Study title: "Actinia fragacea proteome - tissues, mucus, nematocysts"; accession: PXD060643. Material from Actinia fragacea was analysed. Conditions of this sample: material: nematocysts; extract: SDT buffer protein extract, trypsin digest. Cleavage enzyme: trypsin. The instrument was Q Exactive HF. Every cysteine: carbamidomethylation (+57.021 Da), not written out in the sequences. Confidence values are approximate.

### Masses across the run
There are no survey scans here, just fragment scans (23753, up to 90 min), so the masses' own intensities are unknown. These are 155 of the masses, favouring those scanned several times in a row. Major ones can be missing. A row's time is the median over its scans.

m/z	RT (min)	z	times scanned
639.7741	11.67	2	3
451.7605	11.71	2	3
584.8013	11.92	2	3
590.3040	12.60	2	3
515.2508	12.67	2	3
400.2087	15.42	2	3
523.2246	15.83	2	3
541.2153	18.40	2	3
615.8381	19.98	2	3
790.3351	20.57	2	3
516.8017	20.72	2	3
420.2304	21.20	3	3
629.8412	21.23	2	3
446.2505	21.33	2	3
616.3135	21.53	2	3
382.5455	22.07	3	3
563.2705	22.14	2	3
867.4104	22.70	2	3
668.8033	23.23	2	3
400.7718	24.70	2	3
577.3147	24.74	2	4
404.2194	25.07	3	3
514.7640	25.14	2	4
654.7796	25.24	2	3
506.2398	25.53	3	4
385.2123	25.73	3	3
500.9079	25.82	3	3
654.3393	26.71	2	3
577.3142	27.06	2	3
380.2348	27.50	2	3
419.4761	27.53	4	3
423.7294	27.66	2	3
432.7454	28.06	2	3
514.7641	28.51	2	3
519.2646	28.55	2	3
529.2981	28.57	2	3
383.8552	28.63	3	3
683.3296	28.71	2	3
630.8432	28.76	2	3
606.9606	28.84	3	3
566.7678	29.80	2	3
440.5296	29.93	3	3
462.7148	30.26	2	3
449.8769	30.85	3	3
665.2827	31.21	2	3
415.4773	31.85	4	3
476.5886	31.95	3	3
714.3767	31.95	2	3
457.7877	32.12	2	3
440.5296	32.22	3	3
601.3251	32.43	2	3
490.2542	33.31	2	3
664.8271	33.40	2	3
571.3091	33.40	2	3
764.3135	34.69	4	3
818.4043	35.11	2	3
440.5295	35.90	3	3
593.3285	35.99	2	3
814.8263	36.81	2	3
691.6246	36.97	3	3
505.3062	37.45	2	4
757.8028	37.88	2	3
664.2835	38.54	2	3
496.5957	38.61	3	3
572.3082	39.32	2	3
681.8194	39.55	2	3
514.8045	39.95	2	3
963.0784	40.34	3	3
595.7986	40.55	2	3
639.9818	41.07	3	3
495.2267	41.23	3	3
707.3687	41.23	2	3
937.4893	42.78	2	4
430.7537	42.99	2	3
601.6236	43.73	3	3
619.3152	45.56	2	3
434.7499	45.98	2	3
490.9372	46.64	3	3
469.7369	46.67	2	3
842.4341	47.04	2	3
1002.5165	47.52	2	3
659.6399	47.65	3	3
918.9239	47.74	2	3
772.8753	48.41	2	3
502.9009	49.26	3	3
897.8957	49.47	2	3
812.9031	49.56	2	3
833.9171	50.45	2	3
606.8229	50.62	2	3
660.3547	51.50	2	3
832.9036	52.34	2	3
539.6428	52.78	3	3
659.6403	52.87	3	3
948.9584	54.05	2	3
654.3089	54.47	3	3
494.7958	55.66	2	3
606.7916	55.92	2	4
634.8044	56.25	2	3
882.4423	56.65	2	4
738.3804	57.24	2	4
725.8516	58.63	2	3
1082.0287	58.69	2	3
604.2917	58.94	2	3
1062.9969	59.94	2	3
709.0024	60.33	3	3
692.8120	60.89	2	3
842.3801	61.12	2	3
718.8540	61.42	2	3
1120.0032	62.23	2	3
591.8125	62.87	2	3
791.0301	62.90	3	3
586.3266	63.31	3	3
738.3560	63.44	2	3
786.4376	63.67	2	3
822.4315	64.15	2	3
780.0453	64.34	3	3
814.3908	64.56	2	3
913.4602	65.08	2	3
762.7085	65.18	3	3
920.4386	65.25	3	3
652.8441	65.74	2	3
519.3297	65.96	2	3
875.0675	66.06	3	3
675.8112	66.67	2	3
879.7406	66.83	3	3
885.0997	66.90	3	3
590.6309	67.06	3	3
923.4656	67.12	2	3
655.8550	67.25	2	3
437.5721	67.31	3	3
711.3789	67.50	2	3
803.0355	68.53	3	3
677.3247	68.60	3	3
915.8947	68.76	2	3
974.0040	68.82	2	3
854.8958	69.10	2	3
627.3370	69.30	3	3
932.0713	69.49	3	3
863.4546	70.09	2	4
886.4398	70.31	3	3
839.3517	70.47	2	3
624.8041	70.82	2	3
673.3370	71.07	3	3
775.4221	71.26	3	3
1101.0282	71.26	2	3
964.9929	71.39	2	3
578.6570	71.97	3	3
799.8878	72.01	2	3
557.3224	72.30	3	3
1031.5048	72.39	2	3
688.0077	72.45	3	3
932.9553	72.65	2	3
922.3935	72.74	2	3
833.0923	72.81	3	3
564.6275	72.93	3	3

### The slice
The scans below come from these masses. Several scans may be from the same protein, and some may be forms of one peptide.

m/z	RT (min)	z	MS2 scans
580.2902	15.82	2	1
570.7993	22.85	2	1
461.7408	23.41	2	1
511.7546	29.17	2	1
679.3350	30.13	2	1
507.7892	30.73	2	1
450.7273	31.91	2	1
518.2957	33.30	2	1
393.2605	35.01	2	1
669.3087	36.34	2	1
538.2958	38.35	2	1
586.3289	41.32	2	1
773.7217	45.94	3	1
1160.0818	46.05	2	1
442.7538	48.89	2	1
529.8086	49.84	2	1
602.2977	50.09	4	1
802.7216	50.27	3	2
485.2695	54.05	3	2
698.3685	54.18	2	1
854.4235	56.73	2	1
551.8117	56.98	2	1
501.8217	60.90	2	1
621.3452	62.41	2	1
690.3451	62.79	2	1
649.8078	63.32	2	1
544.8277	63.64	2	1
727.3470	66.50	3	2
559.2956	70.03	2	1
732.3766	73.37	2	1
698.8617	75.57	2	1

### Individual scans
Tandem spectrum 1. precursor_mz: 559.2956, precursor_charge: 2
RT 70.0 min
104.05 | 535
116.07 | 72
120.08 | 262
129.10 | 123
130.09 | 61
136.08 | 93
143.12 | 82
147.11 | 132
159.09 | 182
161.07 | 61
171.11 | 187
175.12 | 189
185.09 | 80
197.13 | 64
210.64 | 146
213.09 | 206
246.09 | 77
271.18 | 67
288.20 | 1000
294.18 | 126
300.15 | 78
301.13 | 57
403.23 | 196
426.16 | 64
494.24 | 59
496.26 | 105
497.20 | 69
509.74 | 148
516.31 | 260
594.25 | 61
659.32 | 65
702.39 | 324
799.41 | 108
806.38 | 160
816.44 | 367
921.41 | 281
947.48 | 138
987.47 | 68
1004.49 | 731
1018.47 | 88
Ion assignments: 175.12 (y1+), 288.20 (y2+), 403.23 (y3+), 516.31 (y4+), 702.39 (y5+), 816.44 (y6+), 947.48 (y7+), 1004.49 (y8+), 171.11 (b2+), 271.18 (y2-NH3+), 799.41 (y6-NH3+), 987.47 (y8-NH3+), 494.24 (y8-NH3++), 143.12 (a2+), 246.09 (internal-MN), 301.13 (internal-NW), 104.05 (immonium M), 159.09 (immonium W)
Likeliest peptide: IGMNWLDLR
Conf.: confident, 99%
From: Uncharacterized protein LOC116308077 (LOC116308077, A0A6P8J941, Actinia tenebrosa)

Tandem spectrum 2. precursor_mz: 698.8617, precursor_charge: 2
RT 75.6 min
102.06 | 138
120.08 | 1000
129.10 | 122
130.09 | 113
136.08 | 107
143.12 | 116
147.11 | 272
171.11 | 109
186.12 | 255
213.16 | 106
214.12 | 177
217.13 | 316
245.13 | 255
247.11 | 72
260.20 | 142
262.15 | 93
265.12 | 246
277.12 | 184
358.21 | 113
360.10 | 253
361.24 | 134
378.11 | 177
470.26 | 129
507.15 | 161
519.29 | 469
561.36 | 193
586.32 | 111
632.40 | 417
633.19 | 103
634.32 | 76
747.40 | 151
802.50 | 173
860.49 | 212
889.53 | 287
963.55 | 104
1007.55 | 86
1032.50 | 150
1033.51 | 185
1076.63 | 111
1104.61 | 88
Ion assignments: 147.11 (y1+), 519.29 (y4+), 634.32 (y5+), 747.40 (y6+), 860.49 (y7+), 1007.55 (y8+), 1104.61 (y9+), 129.10 (y1-H2O+), 130.09 (y1-NH3+), 102.06 (a1+), 265.12 (a2+), 358.21 (internal-PFI), 586.32 (internal-PFILD), 120.08 (immonium F), 136.08 (immonium Y)
Likeliest peptide: EYPFILDPFQK
Conf.: confident, 99%
From: Exosome RNA helicase MTR4 (LOC116289174, A0A6P8HH67, Actinia tenebrosa)

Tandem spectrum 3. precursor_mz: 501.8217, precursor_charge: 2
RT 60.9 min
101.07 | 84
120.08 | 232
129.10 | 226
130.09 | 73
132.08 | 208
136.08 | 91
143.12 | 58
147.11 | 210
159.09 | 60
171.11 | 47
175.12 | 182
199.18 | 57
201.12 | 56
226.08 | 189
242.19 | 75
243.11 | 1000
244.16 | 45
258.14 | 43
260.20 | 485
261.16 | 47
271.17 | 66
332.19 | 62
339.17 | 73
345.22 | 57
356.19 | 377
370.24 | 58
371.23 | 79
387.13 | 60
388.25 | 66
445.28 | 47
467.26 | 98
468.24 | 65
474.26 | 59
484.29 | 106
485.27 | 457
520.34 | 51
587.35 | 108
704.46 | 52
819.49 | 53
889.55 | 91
Ion assignments: 147.11 (y1+), 260.20 (y2+), 520.34 (y4+), 704.46 (y6+), 889.55 (y8+), 445.28 (y8++), 171.11 (b2+), 129.10 (y1-H2O+), 130.09 (y1-NH3+), 242.19 (y2-H2O+), 143.12 (a2+), 271.17 (a3+), 332.19 (internal-ALF), 101.07 (immonium Q), 120.08 (immonium F)
Likeliest peptide: LGQALFLIK
Conf.: confident, 99%
From: von Willebrand factor A domain-containing protein 7-like isoform X1 (LOC116303304, A0A6P8IPA6, Actinia tenebrosa)

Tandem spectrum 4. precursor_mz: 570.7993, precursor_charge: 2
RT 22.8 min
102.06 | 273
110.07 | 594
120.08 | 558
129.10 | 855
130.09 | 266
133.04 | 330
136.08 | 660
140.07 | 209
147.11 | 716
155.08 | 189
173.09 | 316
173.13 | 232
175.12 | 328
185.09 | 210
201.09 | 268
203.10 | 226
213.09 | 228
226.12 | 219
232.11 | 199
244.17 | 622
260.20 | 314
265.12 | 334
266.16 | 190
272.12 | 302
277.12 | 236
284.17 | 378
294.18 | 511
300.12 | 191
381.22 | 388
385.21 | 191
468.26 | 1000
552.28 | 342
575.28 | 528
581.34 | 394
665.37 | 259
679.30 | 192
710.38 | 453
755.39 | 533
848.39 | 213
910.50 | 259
Ion assignments: 147.11 (y1+), 284.17 (y2+), 468.26 (y4+), 581.34 (y5+), 710.38 (y6+), 910.50 (y8+), 129.10 (y1-H2O+), 130.09 (y1-NH3+), 266.16 (y2-H2O+), 213.09 (b2-H2O+), 300.12 (b3-H2O+), 102.06 (a1+), 203.10 (a2+), 110.07 (immonium H)
Likeliest peptide: ETSLEIPSHK
Conf.: confident, 99%
From: 26S proteasome non-ATPase regulatory subunit 8 (LOC116296950, A0A6P8I078, Actinia tenebrosa)

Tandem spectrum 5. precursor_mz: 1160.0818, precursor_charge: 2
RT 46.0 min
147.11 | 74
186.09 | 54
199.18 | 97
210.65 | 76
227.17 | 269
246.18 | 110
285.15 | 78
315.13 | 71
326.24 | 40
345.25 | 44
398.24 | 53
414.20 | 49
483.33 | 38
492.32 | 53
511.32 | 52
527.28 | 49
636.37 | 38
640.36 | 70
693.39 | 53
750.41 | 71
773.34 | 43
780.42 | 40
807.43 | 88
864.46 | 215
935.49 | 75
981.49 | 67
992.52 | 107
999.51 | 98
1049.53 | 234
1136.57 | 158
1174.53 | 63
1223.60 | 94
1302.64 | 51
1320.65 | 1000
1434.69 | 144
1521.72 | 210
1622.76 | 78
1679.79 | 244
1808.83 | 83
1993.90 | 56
Ion assignments: 147.11 (y1+), 246.18 (y2+), 345.25 (y3+), 492.32 (y4+), 636.37 (y6+), 693.39 (y7+), 750.41 (y8+), 807.43 (y9+), 864.46 (y10+), 935.49 (y11+), 992.52 (y12+), 1049.53 (y13+), 1136.57 (y14+), 1622.76 (y19+), 1679.79 (y20+), 1808.83 (y21+), 1993.90 (y23+), 227.17 (b2+), 326.24 (b3+), 511.32 (b5+), 640.36 (b6+), 199.18 (a2+), 483.33 (a5+), 186.09 (internal-GQ), 285.15 (internal-VGQ), 315.13 (internal-GQE), 398.24 (internal-LVGQ), 414.20 (internal-VGQE)
Likeliest peptide: ILVGQEGSSNPTSGGAGGGGGSFVVK
Conf.: confident, 99%
From: Uncharacterized protein LOC116295397 (LOC116295397, A0A6P8HUT3, Actinia tenebrosa)

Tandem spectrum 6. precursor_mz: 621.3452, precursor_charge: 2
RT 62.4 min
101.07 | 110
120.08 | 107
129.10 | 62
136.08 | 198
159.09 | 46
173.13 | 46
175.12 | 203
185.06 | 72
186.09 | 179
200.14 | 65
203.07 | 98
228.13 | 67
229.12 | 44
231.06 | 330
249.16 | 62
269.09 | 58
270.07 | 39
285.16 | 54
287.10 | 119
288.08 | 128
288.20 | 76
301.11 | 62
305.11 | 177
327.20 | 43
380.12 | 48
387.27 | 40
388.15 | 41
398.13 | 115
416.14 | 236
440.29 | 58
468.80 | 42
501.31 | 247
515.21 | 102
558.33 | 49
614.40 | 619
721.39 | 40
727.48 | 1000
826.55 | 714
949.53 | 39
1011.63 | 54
Ion assignments: 175.12 (y1+), 288.20 (y2+), 387.27 (y3+), 501.31 (y4+), 614.40 (y5+), 727.48 (y6+), 826.55 (y7+), 1011.63 (y9+), 231.06 (b2+), 288.08 (b3+), 416.14 (b4+), 515.21 (b5+), 270.07 (b3-H2O+), 398.13 (b4-H2O+), 203.07 (a2+), 388.15 (a4+), 186.09 (internal-GQ), 200.14 (internal-QV-CO), 228.13 (internal-QV), 285.16 (internal-GQV), 301.11 (internal-DGQ), 327.20 (internal-LNV), 440.29 (internal-VILN), 101.07 (immonium Q)
Likeliest peptide: DDGQVILNVIR
Conf.: confident, 99%
From: Uncharacterized protein LOC116308077 (LOC116308077, A0A6P8J941, Actinia tenebrosa)

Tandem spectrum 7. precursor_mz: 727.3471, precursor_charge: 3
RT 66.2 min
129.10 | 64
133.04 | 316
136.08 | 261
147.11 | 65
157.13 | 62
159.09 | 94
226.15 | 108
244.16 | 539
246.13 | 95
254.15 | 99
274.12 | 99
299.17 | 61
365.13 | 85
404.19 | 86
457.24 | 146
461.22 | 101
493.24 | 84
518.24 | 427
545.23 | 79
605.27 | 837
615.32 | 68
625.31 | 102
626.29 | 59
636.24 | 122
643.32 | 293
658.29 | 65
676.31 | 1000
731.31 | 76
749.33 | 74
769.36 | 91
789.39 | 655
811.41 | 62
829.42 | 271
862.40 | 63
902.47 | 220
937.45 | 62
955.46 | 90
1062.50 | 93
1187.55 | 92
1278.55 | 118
Ion assignments: 147.11 (y1+), 244.16 (y2+), 404.19 (y3+), 461.22 (y4+), 518.24 (y5+), 605.27 (y6+), 676.31 (y7+), 789.39 (y8+), 902.47 (y9+), 1062.50 (y10+), 769.36 (y15++), 862.40 (y16++), 457.24 (b5+), 643.32 (b6+), 811.41 (b8+), 955.46 (b10+), 1278.55 (b12+), 129.10 (y1-H2O+), 226.15 (y2-H2O+), 658.29 (y7-H2O+), 254.15 (b3-H2O+), 625.31 (b6-H2O+), 626.29 (b6-NH3+), 937.45 (b10-H2O+), 615.32 (a6+), 246.13 (internal-CI-CO), 274.12 (internal-CI), 299.17 (internal-LGQ), 636.24 (internal-PAGSYC), 133.04 (immonium C(cam)), 136.08 (immonium Y), 159.09 (immonium W)
Likeliest peptide: ASLGQWPAGSYCILASGGCPK
Conf.: confident, 99%
From: Uncharacterized protein LOC116288220 isoform X1 (LOC116288220, A0A6P8H5V5, Actinia tenebrosa)

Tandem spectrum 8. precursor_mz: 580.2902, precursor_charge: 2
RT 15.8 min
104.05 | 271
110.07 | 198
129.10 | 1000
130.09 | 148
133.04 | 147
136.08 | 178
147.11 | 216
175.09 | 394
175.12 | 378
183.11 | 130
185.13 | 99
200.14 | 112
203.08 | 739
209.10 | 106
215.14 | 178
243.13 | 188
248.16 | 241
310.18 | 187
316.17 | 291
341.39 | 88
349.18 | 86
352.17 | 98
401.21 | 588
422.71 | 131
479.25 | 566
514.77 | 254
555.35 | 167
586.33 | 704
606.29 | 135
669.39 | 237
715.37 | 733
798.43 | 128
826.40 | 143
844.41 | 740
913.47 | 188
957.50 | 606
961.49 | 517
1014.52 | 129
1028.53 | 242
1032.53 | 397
Ion assignments: 175.12 (y1+), 401.21 (y3+), 586.33 (y5+), 715.37 (y6+), 844.41 (y7+), 422.71 (y7++), 957.50 (y8+), 479.25 (y8++), 1028.53 (y9+), 514.77 (y9++), 203.08 (b2+), 316.17 (b3+), 349.18 (y6-H2O++), 826.40 (y7-H2O+), 175.09 (a2+), 185.13 (internal-AL), 215.14 (internal-LE-CO), 243.13 (internal-LE), 104.05 (immonium M)
Likeliest peptide: MALEEGKPER
Conf.: confident, 99%
From: Uncharacterized protein LOC116295397 (LOC116295397, A0A6P8HUT3, Actinia tenebrosa)
Further peaks fit a co-eluting peptide: KAYEGGPPITK [z=2] - 147.11 (y1+), 200.14 (b2+), 248.16 (y2+), 555.35 (y5+), 606.29 (b6+), 669.39 (y7+), 798.43 (y8+), 913.47 (b9+), 961.49 (y9+), 1014.52 (b10+), 1032.53 (y10+)

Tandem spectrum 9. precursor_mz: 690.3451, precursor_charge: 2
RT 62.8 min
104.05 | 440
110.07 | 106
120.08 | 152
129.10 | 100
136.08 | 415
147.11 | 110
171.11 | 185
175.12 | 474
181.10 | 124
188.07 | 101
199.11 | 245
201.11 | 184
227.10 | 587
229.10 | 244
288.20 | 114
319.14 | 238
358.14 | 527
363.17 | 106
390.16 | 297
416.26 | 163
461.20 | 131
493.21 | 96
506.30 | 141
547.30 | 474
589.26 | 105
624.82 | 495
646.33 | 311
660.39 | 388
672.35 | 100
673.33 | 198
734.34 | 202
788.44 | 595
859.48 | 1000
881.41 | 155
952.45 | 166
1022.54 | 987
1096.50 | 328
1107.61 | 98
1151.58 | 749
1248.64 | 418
Ion assignments: 175.12 (y1+), 288.20 (y2+), 416.26 (y3+), 547.30 (y4+), 660.39 (y5+), 788.44 (y6+), 859.48 (y7+), 1022.54 (y8+), 1151.58 (y9+), 1248.64 (y10+), 624.82 (y10++), 229.10 (b2+), 358.14 (b3+), 201.11 (a2+), 199.11 (internal-PE-CO), 227.10 (internal-PE), 363.17 (internal-YAQ), 390.16 (internal-PEY), 461.20 (internal-PEYA), 589.26 (internal-PEYAQ), 104.05 (immonium M), 136.08 (immonium Y)
Likeliest peptide: MPEYAQLMQIR
Conf.: confident, 99%
From: Uncharacterized protein LOC116308077 (LOC116308077, A0A6P8J941, Actinia tenebrosa)

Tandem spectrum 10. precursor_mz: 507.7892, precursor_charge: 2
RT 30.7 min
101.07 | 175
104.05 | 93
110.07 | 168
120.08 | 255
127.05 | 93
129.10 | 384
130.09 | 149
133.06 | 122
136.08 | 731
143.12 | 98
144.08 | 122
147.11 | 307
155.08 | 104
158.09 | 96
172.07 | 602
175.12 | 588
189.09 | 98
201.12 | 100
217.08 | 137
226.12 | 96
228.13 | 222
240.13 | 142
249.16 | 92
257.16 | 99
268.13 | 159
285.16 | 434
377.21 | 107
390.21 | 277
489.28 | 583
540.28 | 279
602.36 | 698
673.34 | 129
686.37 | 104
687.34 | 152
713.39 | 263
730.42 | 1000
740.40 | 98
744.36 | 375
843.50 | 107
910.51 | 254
Ion assignments: 175.12 (y1+), 390.21 (y3+), 489.28 (y4+), 602.36 (y5+), 730.42 (y6+), 843.50 (y7+), 172.07 (b2+), 285.16 (b3+), 158.09 (y1-NH3+), 713.39 (y6-NH3+), 268.13 (b3-NH3+), 144.08 (a2+), 257.16 (a3+), 228.13 (internal-VQ), 101.07 (immonium Q)
Likeliest peptide: NGLQLVQSR
Conf.: confident, 99%
From: Glutathione S-transferase-like (LOC116293524, A0A6P8HP51, Actinia tenebrosa)
Further peaks fit a co-eluting peptide: DGPGFYTTR [z=2] - 377.21 (y3+), 540.28 (y4+), 687.34 (y5+), 744.36 (y6+)

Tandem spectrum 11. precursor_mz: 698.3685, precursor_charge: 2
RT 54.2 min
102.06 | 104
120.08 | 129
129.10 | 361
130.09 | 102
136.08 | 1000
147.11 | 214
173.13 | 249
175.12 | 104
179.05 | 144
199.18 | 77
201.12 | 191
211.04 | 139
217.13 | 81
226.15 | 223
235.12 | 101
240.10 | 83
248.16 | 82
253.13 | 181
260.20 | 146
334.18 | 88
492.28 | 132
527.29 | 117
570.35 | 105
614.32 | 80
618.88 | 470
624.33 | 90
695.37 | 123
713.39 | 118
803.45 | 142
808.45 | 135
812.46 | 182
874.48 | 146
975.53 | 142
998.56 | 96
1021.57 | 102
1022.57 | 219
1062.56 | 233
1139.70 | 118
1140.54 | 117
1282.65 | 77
Ion assignments: 147.11 (y1+), 260.20 (y2+), 803.45 (y7+), 874.48 (y8+), 975.53 (y9+), 1062.56 (y10+), 1282.65 (y12+), 334.18 (b3+), 129.10 (y1-H2O+), 130.09 (y1-NH3+), 102.06 (immonium E), 136.08 (immonium Y)
Likeliest peptide: LGYSTASDVIELK
Conf.: fairly confident, 90%
From: Exosome RNA helicase MTR4 (LOC116289174, A0A6P8HH67, Actinia tenebrosa)

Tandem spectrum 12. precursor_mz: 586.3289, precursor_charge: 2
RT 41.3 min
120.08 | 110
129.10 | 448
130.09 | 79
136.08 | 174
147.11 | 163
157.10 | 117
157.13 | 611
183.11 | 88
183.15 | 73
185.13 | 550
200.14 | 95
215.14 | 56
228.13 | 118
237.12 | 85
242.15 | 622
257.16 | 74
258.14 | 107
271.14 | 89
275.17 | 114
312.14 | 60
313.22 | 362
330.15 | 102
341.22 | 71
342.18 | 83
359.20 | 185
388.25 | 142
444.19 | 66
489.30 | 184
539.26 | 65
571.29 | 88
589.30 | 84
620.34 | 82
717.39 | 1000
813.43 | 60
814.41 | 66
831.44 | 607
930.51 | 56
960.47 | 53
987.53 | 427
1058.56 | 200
Ion assignments: 147.11 (y1+), 275.17 (y2+), 388.25 (y3+), 489.30 (y4+), 620.34 (y5+), 717.39 (y6+), 359.20 (y6++), 831.44 (y7+), 930.51 (y8+), 987.53 (y9+), 1058.56 (y10+), 185.13 (b2+), 242.15 (b3+), 341.22 (b4+), 129.10 (y1-H2O+), 130.09 (y1-NH3+), 257.16 (y2-H2O+), 258.14 (y2-NH3+), 813.43 (y7-H2O+), 814.41 (y7-NH3+), 157.13 (a2+), 313.22 (a4+), 157.10 (internal-GV), 215.14 (internal-TL), 228.13 (internal-AGV), 271.14 (internal-GVN), 312.14 (internal-PMT-H2O), 330.15 (internal-PMT), 342.18 (internal-AGVN), 444.19 (internal-NPMT), 571.29 (internal-PMTLQ)
Likeliest peptide: LAGVNPMTLQK
Conf.: confident, 99%
From: Uncharacterized protein LOC116308077 (LOC116308077, A0A6P8J941, Actinia tenebrosa)

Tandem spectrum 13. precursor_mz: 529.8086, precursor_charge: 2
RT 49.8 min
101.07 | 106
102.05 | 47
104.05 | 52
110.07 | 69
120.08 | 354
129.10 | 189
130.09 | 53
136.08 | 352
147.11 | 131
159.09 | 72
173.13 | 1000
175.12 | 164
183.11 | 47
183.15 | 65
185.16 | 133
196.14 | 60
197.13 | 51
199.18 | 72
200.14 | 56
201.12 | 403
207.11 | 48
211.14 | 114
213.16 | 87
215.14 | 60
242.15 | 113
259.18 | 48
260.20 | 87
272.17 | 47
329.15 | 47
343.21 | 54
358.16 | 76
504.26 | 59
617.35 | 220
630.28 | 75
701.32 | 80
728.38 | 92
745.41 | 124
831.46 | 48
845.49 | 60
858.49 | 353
Ion assignments: 147.11 (y1+), 260.20 (y2+), 504.26 (y4+), 617.35 (y5+), 745.41 (y6+), 858.49 (y7+), 201.12 (b2+), 129.10 (y1-H2O+), 130.09 (y1-NH3+), 728.38 (y6-NH3+), 183.11 (b2-H2O+), 173.13 (a2+), 185.16 (internal-VL-CO), 213.16 (internal-VL), 242.15 (internal-LQ), 358.16 (internal-LDE), 101.07 (immonium Q), 102.05 (immonium E)
Likeliest peptide: TVLQLDELK
Conf.: confident, 99%
From: Exosome RNA helicase MTR4 (LOC116289174, A0A6P8HH67, Actinia tenebrosa)

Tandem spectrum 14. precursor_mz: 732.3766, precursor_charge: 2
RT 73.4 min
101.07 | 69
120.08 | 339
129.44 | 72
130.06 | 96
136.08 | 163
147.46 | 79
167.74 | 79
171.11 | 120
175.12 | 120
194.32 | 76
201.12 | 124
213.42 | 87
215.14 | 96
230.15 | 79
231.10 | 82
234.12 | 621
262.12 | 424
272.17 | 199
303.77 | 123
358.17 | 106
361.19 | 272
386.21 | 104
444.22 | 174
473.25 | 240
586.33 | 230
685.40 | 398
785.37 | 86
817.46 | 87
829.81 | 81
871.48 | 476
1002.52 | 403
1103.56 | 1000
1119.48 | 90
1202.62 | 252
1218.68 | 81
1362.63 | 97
Ion assignments: 175.12 (y1+), 272.17 (y2+), 386.21 (y3+), 473.25 (y4+), 586.33 (y5+), 685.40 (y6+), 871.48 (y7+), 1002.52 (y8+), 1103.56 (y9+), 1202.62 (y10+), 262.12 (b2+), 361.19 (b3+), 444.22 (b4-H2O+), 234.12 (a2+), 201.12 (internal-VT), 120.08 (immonium F)
Likeliest peptide: NFVTMWVISNPR
Conf.: confident, 99%
From: Uncharacterized protein LOC116295397 (LOC116295397, A0A6P8HUT3, Actinia tenebrosa)

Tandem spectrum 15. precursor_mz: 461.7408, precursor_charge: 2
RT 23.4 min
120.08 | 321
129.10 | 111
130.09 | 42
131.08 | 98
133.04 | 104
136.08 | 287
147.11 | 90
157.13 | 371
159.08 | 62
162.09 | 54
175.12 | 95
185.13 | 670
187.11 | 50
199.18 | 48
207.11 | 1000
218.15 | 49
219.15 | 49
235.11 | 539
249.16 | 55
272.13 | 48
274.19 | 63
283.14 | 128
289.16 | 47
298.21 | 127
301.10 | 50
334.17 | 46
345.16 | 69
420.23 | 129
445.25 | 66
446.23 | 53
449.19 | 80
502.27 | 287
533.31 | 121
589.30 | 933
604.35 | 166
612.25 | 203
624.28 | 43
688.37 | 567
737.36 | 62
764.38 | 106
Ion assignments: 175.12 (y1+), 289.16 (y3+), 445.25 (y5+), 502.27 (y6+), 589.30 (y7+), 688.37 (y8+), 235.11 (b2+), 334.17 (b3+), 272.13 (y3-NH3+), 207.11 (a2+), 187.11 (internal-VS), 120.08 (immonium F)
Likeliest peptide: SFVSGGVGGR
Conf.: confident, 99%
From: Uncharacterized protein LOC116295397 (LOC116295397, A0A6P8HUT3, Actinia tenebrosa)

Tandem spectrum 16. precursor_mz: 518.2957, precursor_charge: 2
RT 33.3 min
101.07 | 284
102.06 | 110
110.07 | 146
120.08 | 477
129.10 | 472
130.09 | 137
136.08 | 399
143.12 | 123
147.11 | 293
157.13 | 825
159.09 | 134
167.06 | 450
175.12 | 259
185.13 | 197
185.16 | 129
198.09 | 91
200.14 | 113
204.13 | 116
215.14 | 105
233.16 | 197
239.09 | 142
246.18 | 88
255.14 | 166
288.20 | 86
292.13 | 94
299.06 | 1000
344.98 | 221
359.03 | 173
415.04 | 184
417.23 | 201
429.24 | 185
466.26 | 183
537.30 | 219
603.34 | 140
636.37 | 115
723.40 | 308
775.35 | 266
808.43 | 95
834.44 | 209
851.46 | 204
Ion assignments: 147.11 (y1+), 246.18 (y2+), 466.26 (y4+), 537.30 (y5+), 636.37 (y6+), 723.40 (y7+), 851.46 (y8+), 185.13 (b2+), 129.10 (y1-H2O+), 130.09 (y1-NH3+), 834.44 (y8-NH3+), 417.23 (y8-H2O++), 157.13 (a2+), 292.13 (internal-AGY), 101.07 (immonium Q), 136.08 (immonium Y)
Likeliest peptide: AIQSVAGYVK
Conf.: confident, 99%
From: Auxilin (LOC116302836, A0A6P8INY6, Actinia tenebrosa)

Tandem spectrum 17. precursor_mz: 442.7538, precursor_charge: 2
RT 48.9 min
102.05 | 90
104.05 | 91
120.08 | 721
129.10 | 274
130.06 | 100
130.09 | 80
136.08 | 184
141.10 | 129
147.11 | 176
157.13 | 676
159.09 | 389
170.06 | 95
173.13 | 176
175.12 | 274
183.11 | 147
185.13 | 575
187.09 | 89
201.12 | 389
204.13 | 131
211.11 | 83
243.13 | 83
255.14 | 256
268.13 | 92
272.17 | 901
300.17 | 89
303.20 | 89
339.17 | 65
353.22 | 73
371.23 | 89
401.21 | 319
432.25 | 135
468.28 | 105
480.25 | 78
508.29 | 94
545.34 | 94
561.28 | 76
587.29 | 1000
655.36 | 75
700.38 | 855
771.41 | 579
Ion assignments: 175.12 (y1+), 272.17 (y2+), 401.21 (y3+), 587.29 (y4+), 700.38 (y5+), 771.41 (y6+), 185.13 (b2+), 255.14 (y2-NH3+), 157.13 (a2+), 300.17 (internal-LW), 102.05 (immonium E), 159.09 (immonium W)
Likeliest peptide: LALWEPR
Conf.: confident, 99%
From: Uncharacterized protein LOC116292637 (LOC116292637, A0A6P8HT83, Actinia tenebrosa)

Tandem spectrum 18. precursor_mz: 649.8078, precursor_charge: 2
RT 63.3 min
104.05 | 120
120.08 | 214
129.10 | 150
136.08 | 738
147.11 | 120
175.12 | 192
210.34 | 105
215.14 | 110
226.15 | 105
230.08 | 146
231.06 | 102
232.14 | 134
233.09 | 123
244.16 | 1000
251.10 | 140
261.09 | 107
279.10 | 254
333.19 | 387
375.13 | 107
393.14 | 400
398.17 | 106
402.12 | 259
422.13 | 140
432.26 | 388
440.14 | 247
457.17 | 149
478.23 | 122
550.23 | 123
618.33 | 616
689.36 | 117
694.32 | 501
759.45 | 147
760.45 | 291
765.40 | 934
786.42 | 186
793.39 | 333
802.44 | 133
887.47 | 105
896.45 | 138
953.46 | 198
Ion assignments: 147.11 (y1+), 244.16 (y2+), 694.32 (y6+), 793.39 (y7+), 279.10 (b2+), 393.14 (b3+), 129.10 (y1-H2O+), 226.15 (y2-H2O+), 261.09 (b2-H2O+), 375.13 (b3-H2O+), 251.10 (a2+), 230.08 (internal-DN), 104.05 (immonium M), 120.08 (immonium F), 136.08 (immonium Y)
Likeliest peptide: YDNLVGMFDPK
Conf.: confident, 99%
From: histidine--tRNA ligase (LOC116297587, A0A6P8IAI1, Actinia tenebrosa)

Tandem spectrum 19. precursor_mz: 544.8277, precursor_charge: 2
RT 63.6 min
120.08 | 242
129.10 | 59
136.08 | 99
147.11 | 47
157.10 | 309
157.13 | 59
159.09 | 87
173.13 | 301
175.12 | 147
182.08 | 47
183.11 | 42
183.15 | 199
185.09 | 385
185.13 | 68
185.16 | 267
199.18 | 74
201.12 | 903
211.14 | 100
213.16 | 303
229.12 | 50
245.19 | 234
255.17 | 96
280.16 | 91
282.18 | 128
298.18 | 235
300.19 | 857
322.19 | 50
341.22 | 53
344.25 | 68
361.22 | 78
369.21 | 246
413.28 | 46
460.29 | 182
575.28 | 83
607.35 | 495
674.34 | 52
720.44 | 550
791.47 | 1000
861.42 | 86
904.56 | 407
Ion assignments: 175.12 (y1+), 361.22 (y3+), 460.29 (y4+), 607.35 (y5+), 720.44 (y6+), 791.47 (y7+), 904.56 (y8+), 185.09 (b2+), 298.18 (b3+), 369.21 (b4+), 280.16 (b3-H2O+), 157.10 (a2+), 341.22 (a4+), 157.13 (internal-IA-CO), 183.15 (internal-PI-CO), 185.13 (internal-IA), 211.14 (internal-PI), 282.18 (internal-PIA), 120.08 (immonium F)
Likeliest peptide: SPIALFVSVR
Conf.: confident, 99%
From: Uncharacterized protein LOC116308077 (LOC116308077, A0A6P8J941, Actinia tenebrosa)

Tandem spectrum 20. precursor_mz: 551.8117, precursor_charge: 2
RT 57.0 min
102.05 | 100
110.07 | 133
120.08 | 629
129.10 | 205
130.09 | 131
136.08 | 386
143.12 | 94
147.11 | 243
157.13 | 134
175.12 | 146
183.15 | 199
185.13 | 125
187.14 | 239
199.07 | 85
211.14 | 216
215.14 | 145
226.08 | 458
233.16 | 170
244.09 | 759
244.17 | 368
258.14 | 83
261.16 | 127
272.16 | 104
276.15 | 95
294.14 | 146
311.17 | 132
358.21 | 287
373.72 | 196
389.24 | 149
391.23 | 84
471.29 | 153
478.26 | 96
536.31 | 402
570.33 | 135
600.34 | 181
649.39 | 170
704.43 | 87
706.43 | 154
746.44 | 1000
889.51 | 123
Ion assignments: 147.11 (y1+), 276.15 (y2+), 389.24 (y3+), 536.31 (y4+), 649.39 (y5+), 746.44 (y6+), 373.72 (y6++), 244.09 (b2+), 129.10 (y1-H2O+), 130.09 (y1-NH3+), 258.14 (y2-H2O+), 226.08 (b2-H2O+), 102.05 (a1+), 183.15 (internal-IP-CO), 211.14 (internal-IP), 233.16 (internal-IF-CO), 261.16 (internal-IF), 358.21 (internal-PIF), 471.29 (internal-IPIF), 600.34 (internal-PIFLE), 120.08 (immonium F)
Likeliest peptide: ENIPIFLEK
Conf.: confident, 99%
From: Gamma-tubulin complex component (LOC116302536, A0A6P8IMX4, Actinia tenebrosa)

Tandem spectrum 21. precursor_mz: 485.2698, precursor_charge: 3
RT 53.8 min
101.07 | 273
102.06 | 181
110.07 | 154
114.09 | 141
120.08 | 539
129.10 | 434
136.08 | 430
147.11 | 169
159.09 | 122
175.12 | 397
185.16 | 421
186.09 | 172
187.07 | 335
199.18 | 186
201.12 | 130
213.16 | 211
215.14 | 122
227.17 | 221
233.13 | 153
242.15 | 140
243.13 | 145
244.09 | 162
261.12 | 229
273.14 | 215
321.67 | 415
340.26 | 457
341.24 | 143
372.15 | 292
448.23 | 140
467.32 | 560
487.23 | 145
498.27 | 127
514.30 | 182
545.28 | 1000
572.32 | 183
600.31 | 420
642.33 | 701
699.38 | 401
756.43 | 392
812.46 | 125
Ion assignments: 175.12 (y1+), 448.23 (y3+), 545.28 (y4+), 273.14 (y4++), 642.33 (y5+), 321.67 (y5++), 487.23 (b4+), 600.31 (b5+), 699.38 (b6+), 812.46 (b7+), 572.32 (a5+), 185.16 (internal-LV-CO), 213.16 (internal-LV), 110.07 (immonium H), 136.08 (immonium Y), 159.09 (immonium W)
Likeliest peptide: VYSHLVIPPWSR
Conf.: confident, 99%
From: Uncharacterized protein LOC116295397 (LOC116295397, A0A6P8HUT3, Actinia tenebrosa)

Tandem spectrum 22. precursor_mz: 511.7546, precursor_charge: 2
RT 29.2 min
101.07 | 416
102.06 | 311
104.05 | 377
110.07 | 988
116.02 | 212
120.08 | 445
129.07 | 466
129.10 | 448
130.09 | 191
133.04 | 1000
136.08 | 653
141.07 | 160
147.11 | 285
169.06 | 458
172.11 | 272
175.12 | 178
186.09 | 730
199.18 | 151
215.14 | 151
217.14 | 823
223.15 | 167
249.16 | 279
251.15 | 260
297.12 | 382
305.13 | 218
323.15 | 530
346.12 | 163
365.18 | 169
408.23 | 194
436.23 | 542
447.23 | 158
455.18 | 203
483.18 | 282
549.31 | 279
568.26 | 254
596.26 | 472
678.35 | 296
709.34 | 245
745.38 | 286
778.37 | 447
Ion assignments: 147.11 (y1+), 365.18 (y3+), 436.23 (y4+), 778.37 (y7+), 129.10 (y1-H2O+), 130.09 (y1-NH3+), 217.14 (a2+), 102.06 (immonium E), 104.05 (immonium M)
Likeliest peptide: MINEVASMK
Conf.: confident, 99%
From: Uncharacterized protein C05D11.1-like (LOC116296177, A0A6P8HX83, Actinia tenebrosa)

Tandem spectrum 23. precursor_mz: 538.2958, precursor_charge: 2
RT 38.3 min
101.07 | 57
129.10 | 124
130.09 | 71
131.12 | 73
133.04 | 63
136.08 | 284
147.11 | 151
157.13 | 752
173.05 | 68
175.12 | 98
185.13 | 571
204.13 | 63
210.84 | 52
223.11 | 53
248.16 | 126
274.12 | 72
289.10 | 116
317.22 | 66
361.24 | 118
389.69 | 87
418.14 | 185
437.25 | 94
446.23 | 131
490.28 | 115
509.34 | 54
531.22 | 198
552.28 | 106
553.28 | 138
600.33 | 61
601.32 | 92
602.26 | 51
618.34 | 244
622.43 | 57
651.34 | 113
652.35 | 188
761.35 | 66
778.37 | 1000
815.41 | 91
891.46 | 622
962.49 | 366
Ion assignments: 147.11 (y1+), 248.16 (y2+), 361.24 (y3+), 490.28 (y4+), 618.34 (y5+), 778.37 (y6+), 389.69 (y6++), 891.46 (y7+), 446.23 (y7++), 962.49 (y8+), 185.13 (b2+), 129.10 (y1-H2O+), 130.09 (y1-NH3+), 600.33 (y5-H2O+), 601.32 (y5-NH3+), 761.35 (y6-NH3+), 157.13 (a2+), 274.12 (internal-IC), 289.10 (internal-CQ), 418.14 (internal-CQE), 531.22 (internal-ICQE), 101.07 (immonium Q), 133.04 (immonium C(cam))
Likeliest peptide: LAICQELTK
Conf.: confident, 99%
From: Uncharacterized protein LOC116295397 (LOC116295397, A0A6P8HUT3, Actinia tenebrosa)

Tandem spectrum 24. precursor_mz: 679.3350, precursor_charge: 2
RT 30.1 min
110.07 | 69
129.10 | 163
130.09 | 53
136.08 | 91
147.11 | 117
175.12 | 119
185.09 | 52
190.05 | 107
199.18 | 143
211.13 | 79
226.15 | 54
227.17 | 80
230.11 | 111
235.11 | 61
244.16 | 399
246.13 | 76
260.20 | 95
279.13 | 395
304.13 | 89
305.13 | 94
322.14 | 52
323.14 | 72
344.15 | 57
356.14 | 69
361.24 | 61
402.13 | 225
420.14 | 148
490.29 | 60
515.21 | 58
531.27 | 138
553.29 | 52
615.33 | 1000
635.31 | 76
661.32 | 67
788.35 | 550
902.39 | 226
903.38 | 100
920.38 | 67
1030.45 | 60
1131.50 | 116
Ion assignments: 175.12 (y1+), 531.27 (y4+), 788.35 (y6+), 902.39 (y7+), 1030.45 (y8+), 1131.50 (y9+), 227.17 (b2+), 553.29 (b5-NH3+), 199.18 (a2+), 344.15 (internal-TQN)
Likeliest peptide: LLTQNPCPVCR
Conf.: fairly confident, 90%
From: Small ribosomal subunit protein mS40 (LOC116304154, A0A6P8IRB6, Actinia tenebrosa)

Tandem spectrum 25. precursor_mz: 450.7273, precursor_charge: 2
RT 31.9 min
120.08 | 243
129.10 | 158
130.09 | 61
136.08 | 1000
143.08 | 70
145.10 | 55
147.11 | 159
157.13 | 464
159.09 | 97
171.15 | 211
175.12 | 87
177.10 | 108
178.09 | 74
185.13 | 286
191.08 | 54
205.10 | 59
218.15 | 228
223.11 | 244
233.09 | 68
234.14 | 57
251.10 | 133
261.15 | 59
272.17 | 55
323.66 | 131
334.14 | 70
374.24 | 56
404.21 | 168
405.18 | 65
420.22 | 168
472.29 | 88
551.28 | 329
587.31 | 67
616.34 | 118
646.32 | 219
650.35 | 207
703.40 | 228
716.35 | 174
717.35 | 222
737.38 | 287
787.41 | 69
Ion assignments: 147.11 (y1+), 218.15 (y2+), 404.21 (y4+), 551.28 (y5+), 650.35 (y6+), 737.38 (y7+), 251.10 (b2+), 129.10 (y1-H2O+), 130.09 (y1-NH3+), 233.09 (b2-H2O+), 223.11 (a2+), 177.10 (internal-FG-CO), 205.10 (internal-FG), 334.14 (internal-FGE), 405.18 (internal-FGEA), 120.08 (immonium F), 136.08 (immonium Y)
Likeliest peptide: YSVFGEAK
Conf.: confident, 99%
From: Uncharacterized protein LOC116295397 (LOC116295397, A0A6P8HUT3, Actinia tenebrosa)

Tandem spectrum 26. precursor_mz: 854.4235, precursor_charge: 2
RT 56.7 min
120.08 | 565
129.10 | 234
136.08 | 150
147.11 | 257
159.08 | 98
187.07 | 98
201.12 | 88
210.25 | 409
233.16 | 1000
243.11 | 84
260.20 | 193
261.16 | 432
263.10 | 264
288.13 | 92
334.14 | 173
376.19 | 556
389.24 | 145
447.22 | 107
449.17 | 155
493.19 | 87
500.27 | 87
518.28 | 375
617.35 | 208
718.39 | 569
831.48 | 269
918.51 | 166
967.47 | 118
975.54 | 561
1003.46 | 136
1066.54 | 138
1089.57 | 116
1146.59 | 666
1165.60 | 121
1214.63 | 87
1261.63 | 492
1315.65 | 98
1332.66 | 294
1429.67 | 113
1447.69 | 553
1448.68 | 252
Ion assignments: 147.11 (y1+), 260.20 (y2+), 389.24 (y3+), 518.28 (y4+), 617.35 (y5+), 718.39 (y6+), 831.48 (y7+), 918.51 (y8+), 975.54 (y9+), 1089.57 (y10+), 1146.59 (y11+), 1261.63 (y12+), 1332.66 (y13+), 1447.69 (y14+), 261.16 (b2+), 376.19 (b3+), 447.22 (b4+), 129.10 (y1-H2O+), 500.27 (y4-H2O+), 1429.67 (y14-H2O+), 233.16 (a2+), 159.08 (internal-DA-CO), 187.07 (internal-DA), 201.12 (internal-SI), 263.10 (internal-FD), 334.14 (internal-FDA), 449.17 (internal-FDAD), 120.08 (immonium F)
Likeliest peptide: IFDADGNGSITVEELK
Conf.: confident, 99%
From: Calmodulin-like (LOC116305663, A0A6P8IVY9, Actinia tenebrosa)

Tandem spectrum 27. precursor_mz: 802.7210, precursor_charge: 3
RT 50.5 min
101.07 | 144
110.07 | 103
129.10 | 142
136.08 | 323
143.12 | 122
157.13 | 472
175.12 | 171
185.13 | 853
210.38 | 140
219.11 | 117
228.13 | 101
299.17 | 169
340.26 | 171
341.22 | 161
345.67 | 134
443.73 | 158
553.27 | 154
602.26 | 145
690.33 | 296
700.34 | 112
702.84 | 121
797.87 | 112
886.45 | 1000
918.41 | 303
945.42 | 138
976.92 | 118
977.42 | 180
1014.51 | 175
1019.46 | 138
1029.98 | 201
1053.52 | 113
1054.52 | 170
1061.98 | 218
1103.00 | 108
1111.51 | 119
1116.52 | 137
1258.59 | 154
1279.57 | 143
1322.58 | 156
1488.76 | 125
Ion assignments: 175.12 (y1+), 553.27 (y5+), 690.33 (y6+), 345.67 (y6++), 886.45 (y8+), 443.73 (y8++), 1014.51 (y9+), 1488.76 (y13+), 1111.51 (y19++), 185.13 (b2+), 299.17 (b3+), 918.41 (b8+), 1116.52 (b10+), 1279.57 (b11+), 1103.00 (y19-NH3++), 157.13 (a2+), 228.13 (internal-LN), 101.07 (immonium Q), 110.07 (immonium H), 136.08 (immonium Y)
Likeliest peptide: ALNMYSHTPTYIQPVHFGSSR
Conf.: fairly confident, 90%
From: Uncharacterized protein LOC116288220 isoform X1 (LOC116288220, A0A6P8H5V5, Actinia tenebrosa)

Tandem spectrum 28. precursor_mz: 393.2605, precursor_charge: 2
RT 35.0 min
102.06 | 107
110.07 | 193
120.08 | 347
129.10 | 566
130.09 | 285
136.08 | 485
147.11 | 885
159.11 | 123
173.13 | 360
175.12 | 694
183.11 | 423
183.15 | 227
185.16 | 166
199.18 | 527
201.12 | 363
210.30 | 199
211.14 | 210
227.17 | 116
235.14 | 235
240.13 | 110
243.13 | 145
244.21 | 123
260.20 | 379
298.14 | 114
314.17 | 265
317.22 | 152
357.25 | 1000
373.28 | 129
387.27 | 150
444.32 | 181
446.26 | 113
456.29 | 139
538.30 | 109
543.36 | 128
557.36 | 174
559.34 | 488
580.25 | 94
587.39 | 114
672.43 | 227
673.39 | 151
Ion assignments: 147.11 (y1+), 260.20 (y2+), 373.28 (y3+), 444.32 (y4+), 672.43 (y6+), 129.10 (y1-H2O+), 130.09 (y1-NH3+), 185.16 (a2+), 314.17 (internal-EAL), 102.06 (immonium E)
Likeliest peptide: IVEALIK
Conf.: tentative, 45%
Other possibilities: IGLELLK - doubtful, 35%; IILEAVK - doubtful, 15%

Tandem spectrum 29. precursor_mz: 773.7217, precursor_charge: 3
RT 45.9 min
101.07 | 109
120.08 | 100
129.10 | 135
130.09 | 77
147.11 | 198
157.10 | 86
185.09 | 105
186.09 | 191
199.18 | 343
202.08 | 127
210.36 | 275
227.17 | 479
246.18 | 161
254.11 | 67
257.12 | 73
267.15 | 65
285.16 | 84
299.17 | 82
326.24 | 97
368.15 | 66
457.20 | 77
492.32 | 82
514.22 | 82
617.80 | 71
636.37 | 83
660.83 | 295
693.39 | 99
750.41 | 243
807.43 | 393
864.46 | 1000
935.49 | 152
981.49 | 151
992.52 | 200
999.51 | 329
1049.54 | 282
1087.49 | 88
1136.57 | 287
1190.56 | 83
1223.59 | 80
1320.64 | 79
The same neutral mass as scan 5, in a different charge state and at about the same time. Shared peaks include that scan's y7+, y8+, y9+, y10+, y11+, y12+, y13+ and y14+.
Ion assignments: 147.11 (y1+), 246.18 (y2+), 492.32 (y4+), 636.37 (y6+), 693.39 (y7+), 750.41 (y8+), 807.43 (y9+), 864.46 (y10+), 935.49 (y11+), 992.52 (y12+), 1049.54 (y13+), 1136.57 (y14+), 227.17 (b2+), 326.24 (b3+), 129.10 (y1-H2O+), 130.09 (y1-NH3+), 199.18 (a2+), 157.10 (internal-VG), 186.09 (internal-GQ), 202.08 (internal-SN), 285.16 (internal-VGQ), 101.07 (immonium Q), 120.08 (immonium F)
Likeliest peptide: ILVGQEGSSNPTSGGAGGGGGSFVVK
Conf.: confident, 99%
From: Uncharacterized protein LOC116295397 (LOC116295397, A0A6P8HUT3, Actinia tenebrosa)

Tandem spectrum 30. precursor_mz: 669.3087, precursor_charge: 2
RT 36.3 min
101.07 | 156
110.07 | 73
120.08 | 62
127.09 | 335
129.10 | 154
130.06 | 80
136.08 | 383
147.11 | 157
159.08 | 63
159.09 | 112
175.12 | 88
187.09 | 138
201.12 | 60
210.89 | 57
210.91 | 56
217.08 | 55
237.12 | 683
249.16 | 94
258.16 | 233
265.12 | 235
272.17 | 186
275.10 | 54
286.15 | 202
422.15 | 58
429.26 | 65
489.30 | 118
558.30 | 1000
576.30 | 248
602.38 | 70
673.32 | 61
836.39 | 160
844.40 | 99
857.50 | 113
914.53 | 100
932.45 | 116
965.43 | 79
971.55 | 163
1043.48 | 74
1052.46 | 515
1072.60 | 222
Ion assignments: 175.12 (y1+), 558.30 (y6+), 673.32 (y7+), 836.39 (y8+), 965.43 (y9+), 1052.46 (y10+), 286.15 (b2+), 258.16 (a2+), 159.08 (internal-TG), 217.08 (internal-SE), 136.08 (immonium Y), 159.09 (immonium W)
Likeliest peptide: VWSEYDPGATGR
Conf.: confident, 99%
From: Probable voltage-dependent R-type calcium channel subunit alpha-1E (LOC116298203, A0A6P8I4Q1, Actinia tenebrosa)

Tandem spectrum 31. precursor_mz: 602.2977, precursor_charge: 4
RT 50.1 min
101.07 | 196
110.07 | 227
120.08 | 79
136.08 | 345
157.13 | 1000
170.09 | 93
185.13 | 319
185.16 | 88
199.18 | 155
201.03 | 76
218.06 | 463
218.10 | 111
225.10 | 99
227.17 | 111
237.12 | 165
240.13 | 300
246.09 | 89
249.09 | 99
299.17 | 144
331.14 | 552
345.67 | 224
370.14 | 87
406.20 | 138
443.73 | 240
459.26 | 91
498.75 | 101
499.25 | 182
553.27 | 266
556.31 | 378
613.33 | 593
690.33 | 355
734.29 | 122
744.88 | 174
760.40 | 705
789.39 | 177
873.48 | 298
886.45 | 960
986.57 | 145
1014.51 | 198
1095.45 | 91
Same neutral mass as scan 27, at another charge and at about the same time. Shared peaks include scan 27's b2+, b3+, y5+, y6+, y6++, y8+, y8++ and y9+.
Ion assignments: 406.20 (y4+), 553.27 (y5+), 690.33 (y6+), 345.67 (y6++), 789.39 (y7+), 886.45 (y8+), 443.73 (y8++), 1014.51 (y9+), 744.88 (y13++), 185.13 (b2+), 299.17 (b3+), 498.75 (y9-H2O++), 499.25 (y9-NH3++), 157.13 (a2+), 218.10 (internal-NM-CO), 225.10 (internal-SH), 246.09 (internal-NM), 101.07 (immonium Q), 110.07 (immonium H), 120.08 (immonium F), 136.08 (immonium Y)
Likeliest peptide: ALNMYSHTPTYIQPVHFGSSR
Conf.: fairly confident, 90%
From: Uncharacterized protein LOC116288220 isoform X1 (LOC116288220, A0A6P8H5V5, Actinia tenebrosa)

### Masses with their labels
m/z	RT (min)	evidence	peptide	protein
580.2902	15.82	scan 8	MALEEGKPER	Uncharacterized protein LOC116295397 (A0A6P8HUT3)
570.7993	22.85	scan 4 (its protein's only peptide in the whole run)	ETSLEIPSHK	26S proteasome non-ATPase regulatory subunit 8 (A0A6P8I078) (rests on one peptide)
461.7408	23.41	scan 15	SFVSGGVGGR	Uncharacterized protein LOC116295397 (A0A6P8HUT3)
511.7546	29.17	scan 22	MINEVASMK	Uncharacterized protein C05D11.1-like (A0A6P8HX83)
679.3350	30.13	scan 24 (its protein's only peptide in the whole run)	LLTQNPCPVCR	Small ribosomal subunit protein mS40 (A0A6P8IRB6) (rests on one peptide)
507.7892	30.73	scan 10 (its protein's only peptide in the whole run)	NGLQLVQSR	Glutathione S-transferase-like (A0A6P8HP51) (rests on one peptide)
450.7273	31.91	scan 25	YSVFGEAK	Uncharacterized protein LOC116295397 (A0A6P8HUT3)
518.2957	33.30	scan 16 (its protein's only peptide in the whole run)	AIQSVAGYVK	Auxilin (A0A6P8INY6) (rests on one peptide)
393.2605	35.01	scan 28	IVEALIK (only a guess)	-
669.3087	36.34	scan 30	VWSEYDPGATGR	Probable voltage-dependent R-type calcium channel subunit alpha-1E (A0A6P8I4Q1)
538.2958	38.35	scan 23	LAICQELTK	Uncharacterized protein LOC116295397 (A0A6P8HUT3)
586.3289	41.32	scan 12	LAGVNPMTLQK	Uncharacterized protein LOC116308077 (A0A6P8J941)
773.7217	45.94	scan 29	ILVGQEGSSNPTSGGAGGGGGSFVVK	Uncharacterized protein LOC116295397 (A0A6P8HUT3)
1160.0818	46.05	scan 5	ILVGQEGSSNPTSGGAGGGGGSFVVK	Uncharacterized protein LOC116295397 (A0A6P8HUT3)
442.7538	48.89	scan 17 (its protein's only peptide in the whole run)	LALWEPR	Uncharacterized protein LOC116292637 (A0A6P8HT83) (rests on one peptide)
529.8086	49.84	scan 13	TVLQLDELK	Exosome RNA helicase MTR4 (A0A6P8HH67)
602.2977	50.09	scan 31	ALNMYSHTPTYIQPVHFGSSR	Uncharacterized protein LOC116288220 isoform X1 (A0A6P8H5V5)
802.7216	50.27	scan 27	ALNMYSHTPTYIQPVHFGSSR	Uncharacterized protein LOC116288220 isoform X1 (A0A6P8H5V5)
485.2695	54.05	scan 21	VYSHLVIPPWSR	Uncharacterized protein LOC116295397 (A0A6P8HUT3)
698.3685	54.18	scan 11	LGYSTASDVIELK	Exosome RNA helicase MTR4 (A0A6P8HH67)
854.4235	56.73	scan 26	IFDADGNGSITVEELK	Calmodulin-like (A0A6P8IVY9)
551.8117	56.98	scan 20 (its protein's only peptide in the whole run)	ENIPIFLEK	Gamma-tubulin complex component (A0A6P8IMX4) (rests on one peptide)
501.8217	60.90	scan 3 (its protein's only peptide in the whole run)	LGQALFLIK	von Willebrand factor A domain-containing protein 7-like isoform X1 (A0A6P8IPA6) (rests on one peptide)
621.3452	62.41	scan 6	DDGQVILNVIR	Uncharacterized protein LOC116308077 (A0A6P8J941)
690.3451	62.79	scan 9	MPEYAQLMQIR	Uncharacterized protein LOC116308077 (A0A6P8J941)
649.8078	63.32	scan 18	YDNLVGMFDPK	histidine--tRNA ligase (A0A6P8IAI1)
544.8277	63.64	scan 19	SPIALFVSVR	Uncharacterized protein LOC116308077 (A0A6P8J941)
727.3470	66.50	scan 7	ASLGQWPAGSYCILASGGCPK	Uncharacterized protein LOC116288220 isoform X1 (A0A6P8H5V5)
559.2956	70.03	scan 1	IGMNWLDLR	Uncharacterized protein LOC116308077 (A0A6P8J941)
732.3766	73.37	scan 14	NFVTMWVISNPR	Uncharacterized protein LOC116295397 (A0A6P8HUT3)
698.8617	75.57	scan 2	EYPFILDPFQK	Exosome RNA helicase MTR4 (A0A6P8HH67)

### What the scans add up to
- Scans 1, 6, 9, 12 and 19: 5 peptides of Uncharacterized protein LOC116308077 (LOC116308077, A0A6P8J941, Actinia tenebrosa). These scans cover residues 172-182, 769-779, 834-842, 903-912 and 1071-1081 of its 1274 residues.
- Scans 2, 11 and 13: 3 peptides of Exosome RNA helicase MTR4 (LOC116289174, A0A6P8HH67, Actinia tenebrosa). These scans cover residues 129-139, 837-845 and 854-866 of its 1035 residues.
- Scans 5, 8, 14, 15, 21, 23, 25 and 29: 7 peptides of Uncharacterized protein LOC116295397 (LOC116295397, A0A6P8HUT3, Actinia tenebrosa). These scans cover residues 47-58, 81-89, 202-211, 228-239, 246-253, 340-365 and 454-463 of its 538 residues.
- Scans 7, 27 and 31: 2 peptides of Uncharacterized protein LOC116288220 isoform X1 (LOC116288220, A0A6P8H5V5, Actinia tenebrosa). These scans cover residues 67-87 and 98-118 of its 142 residues.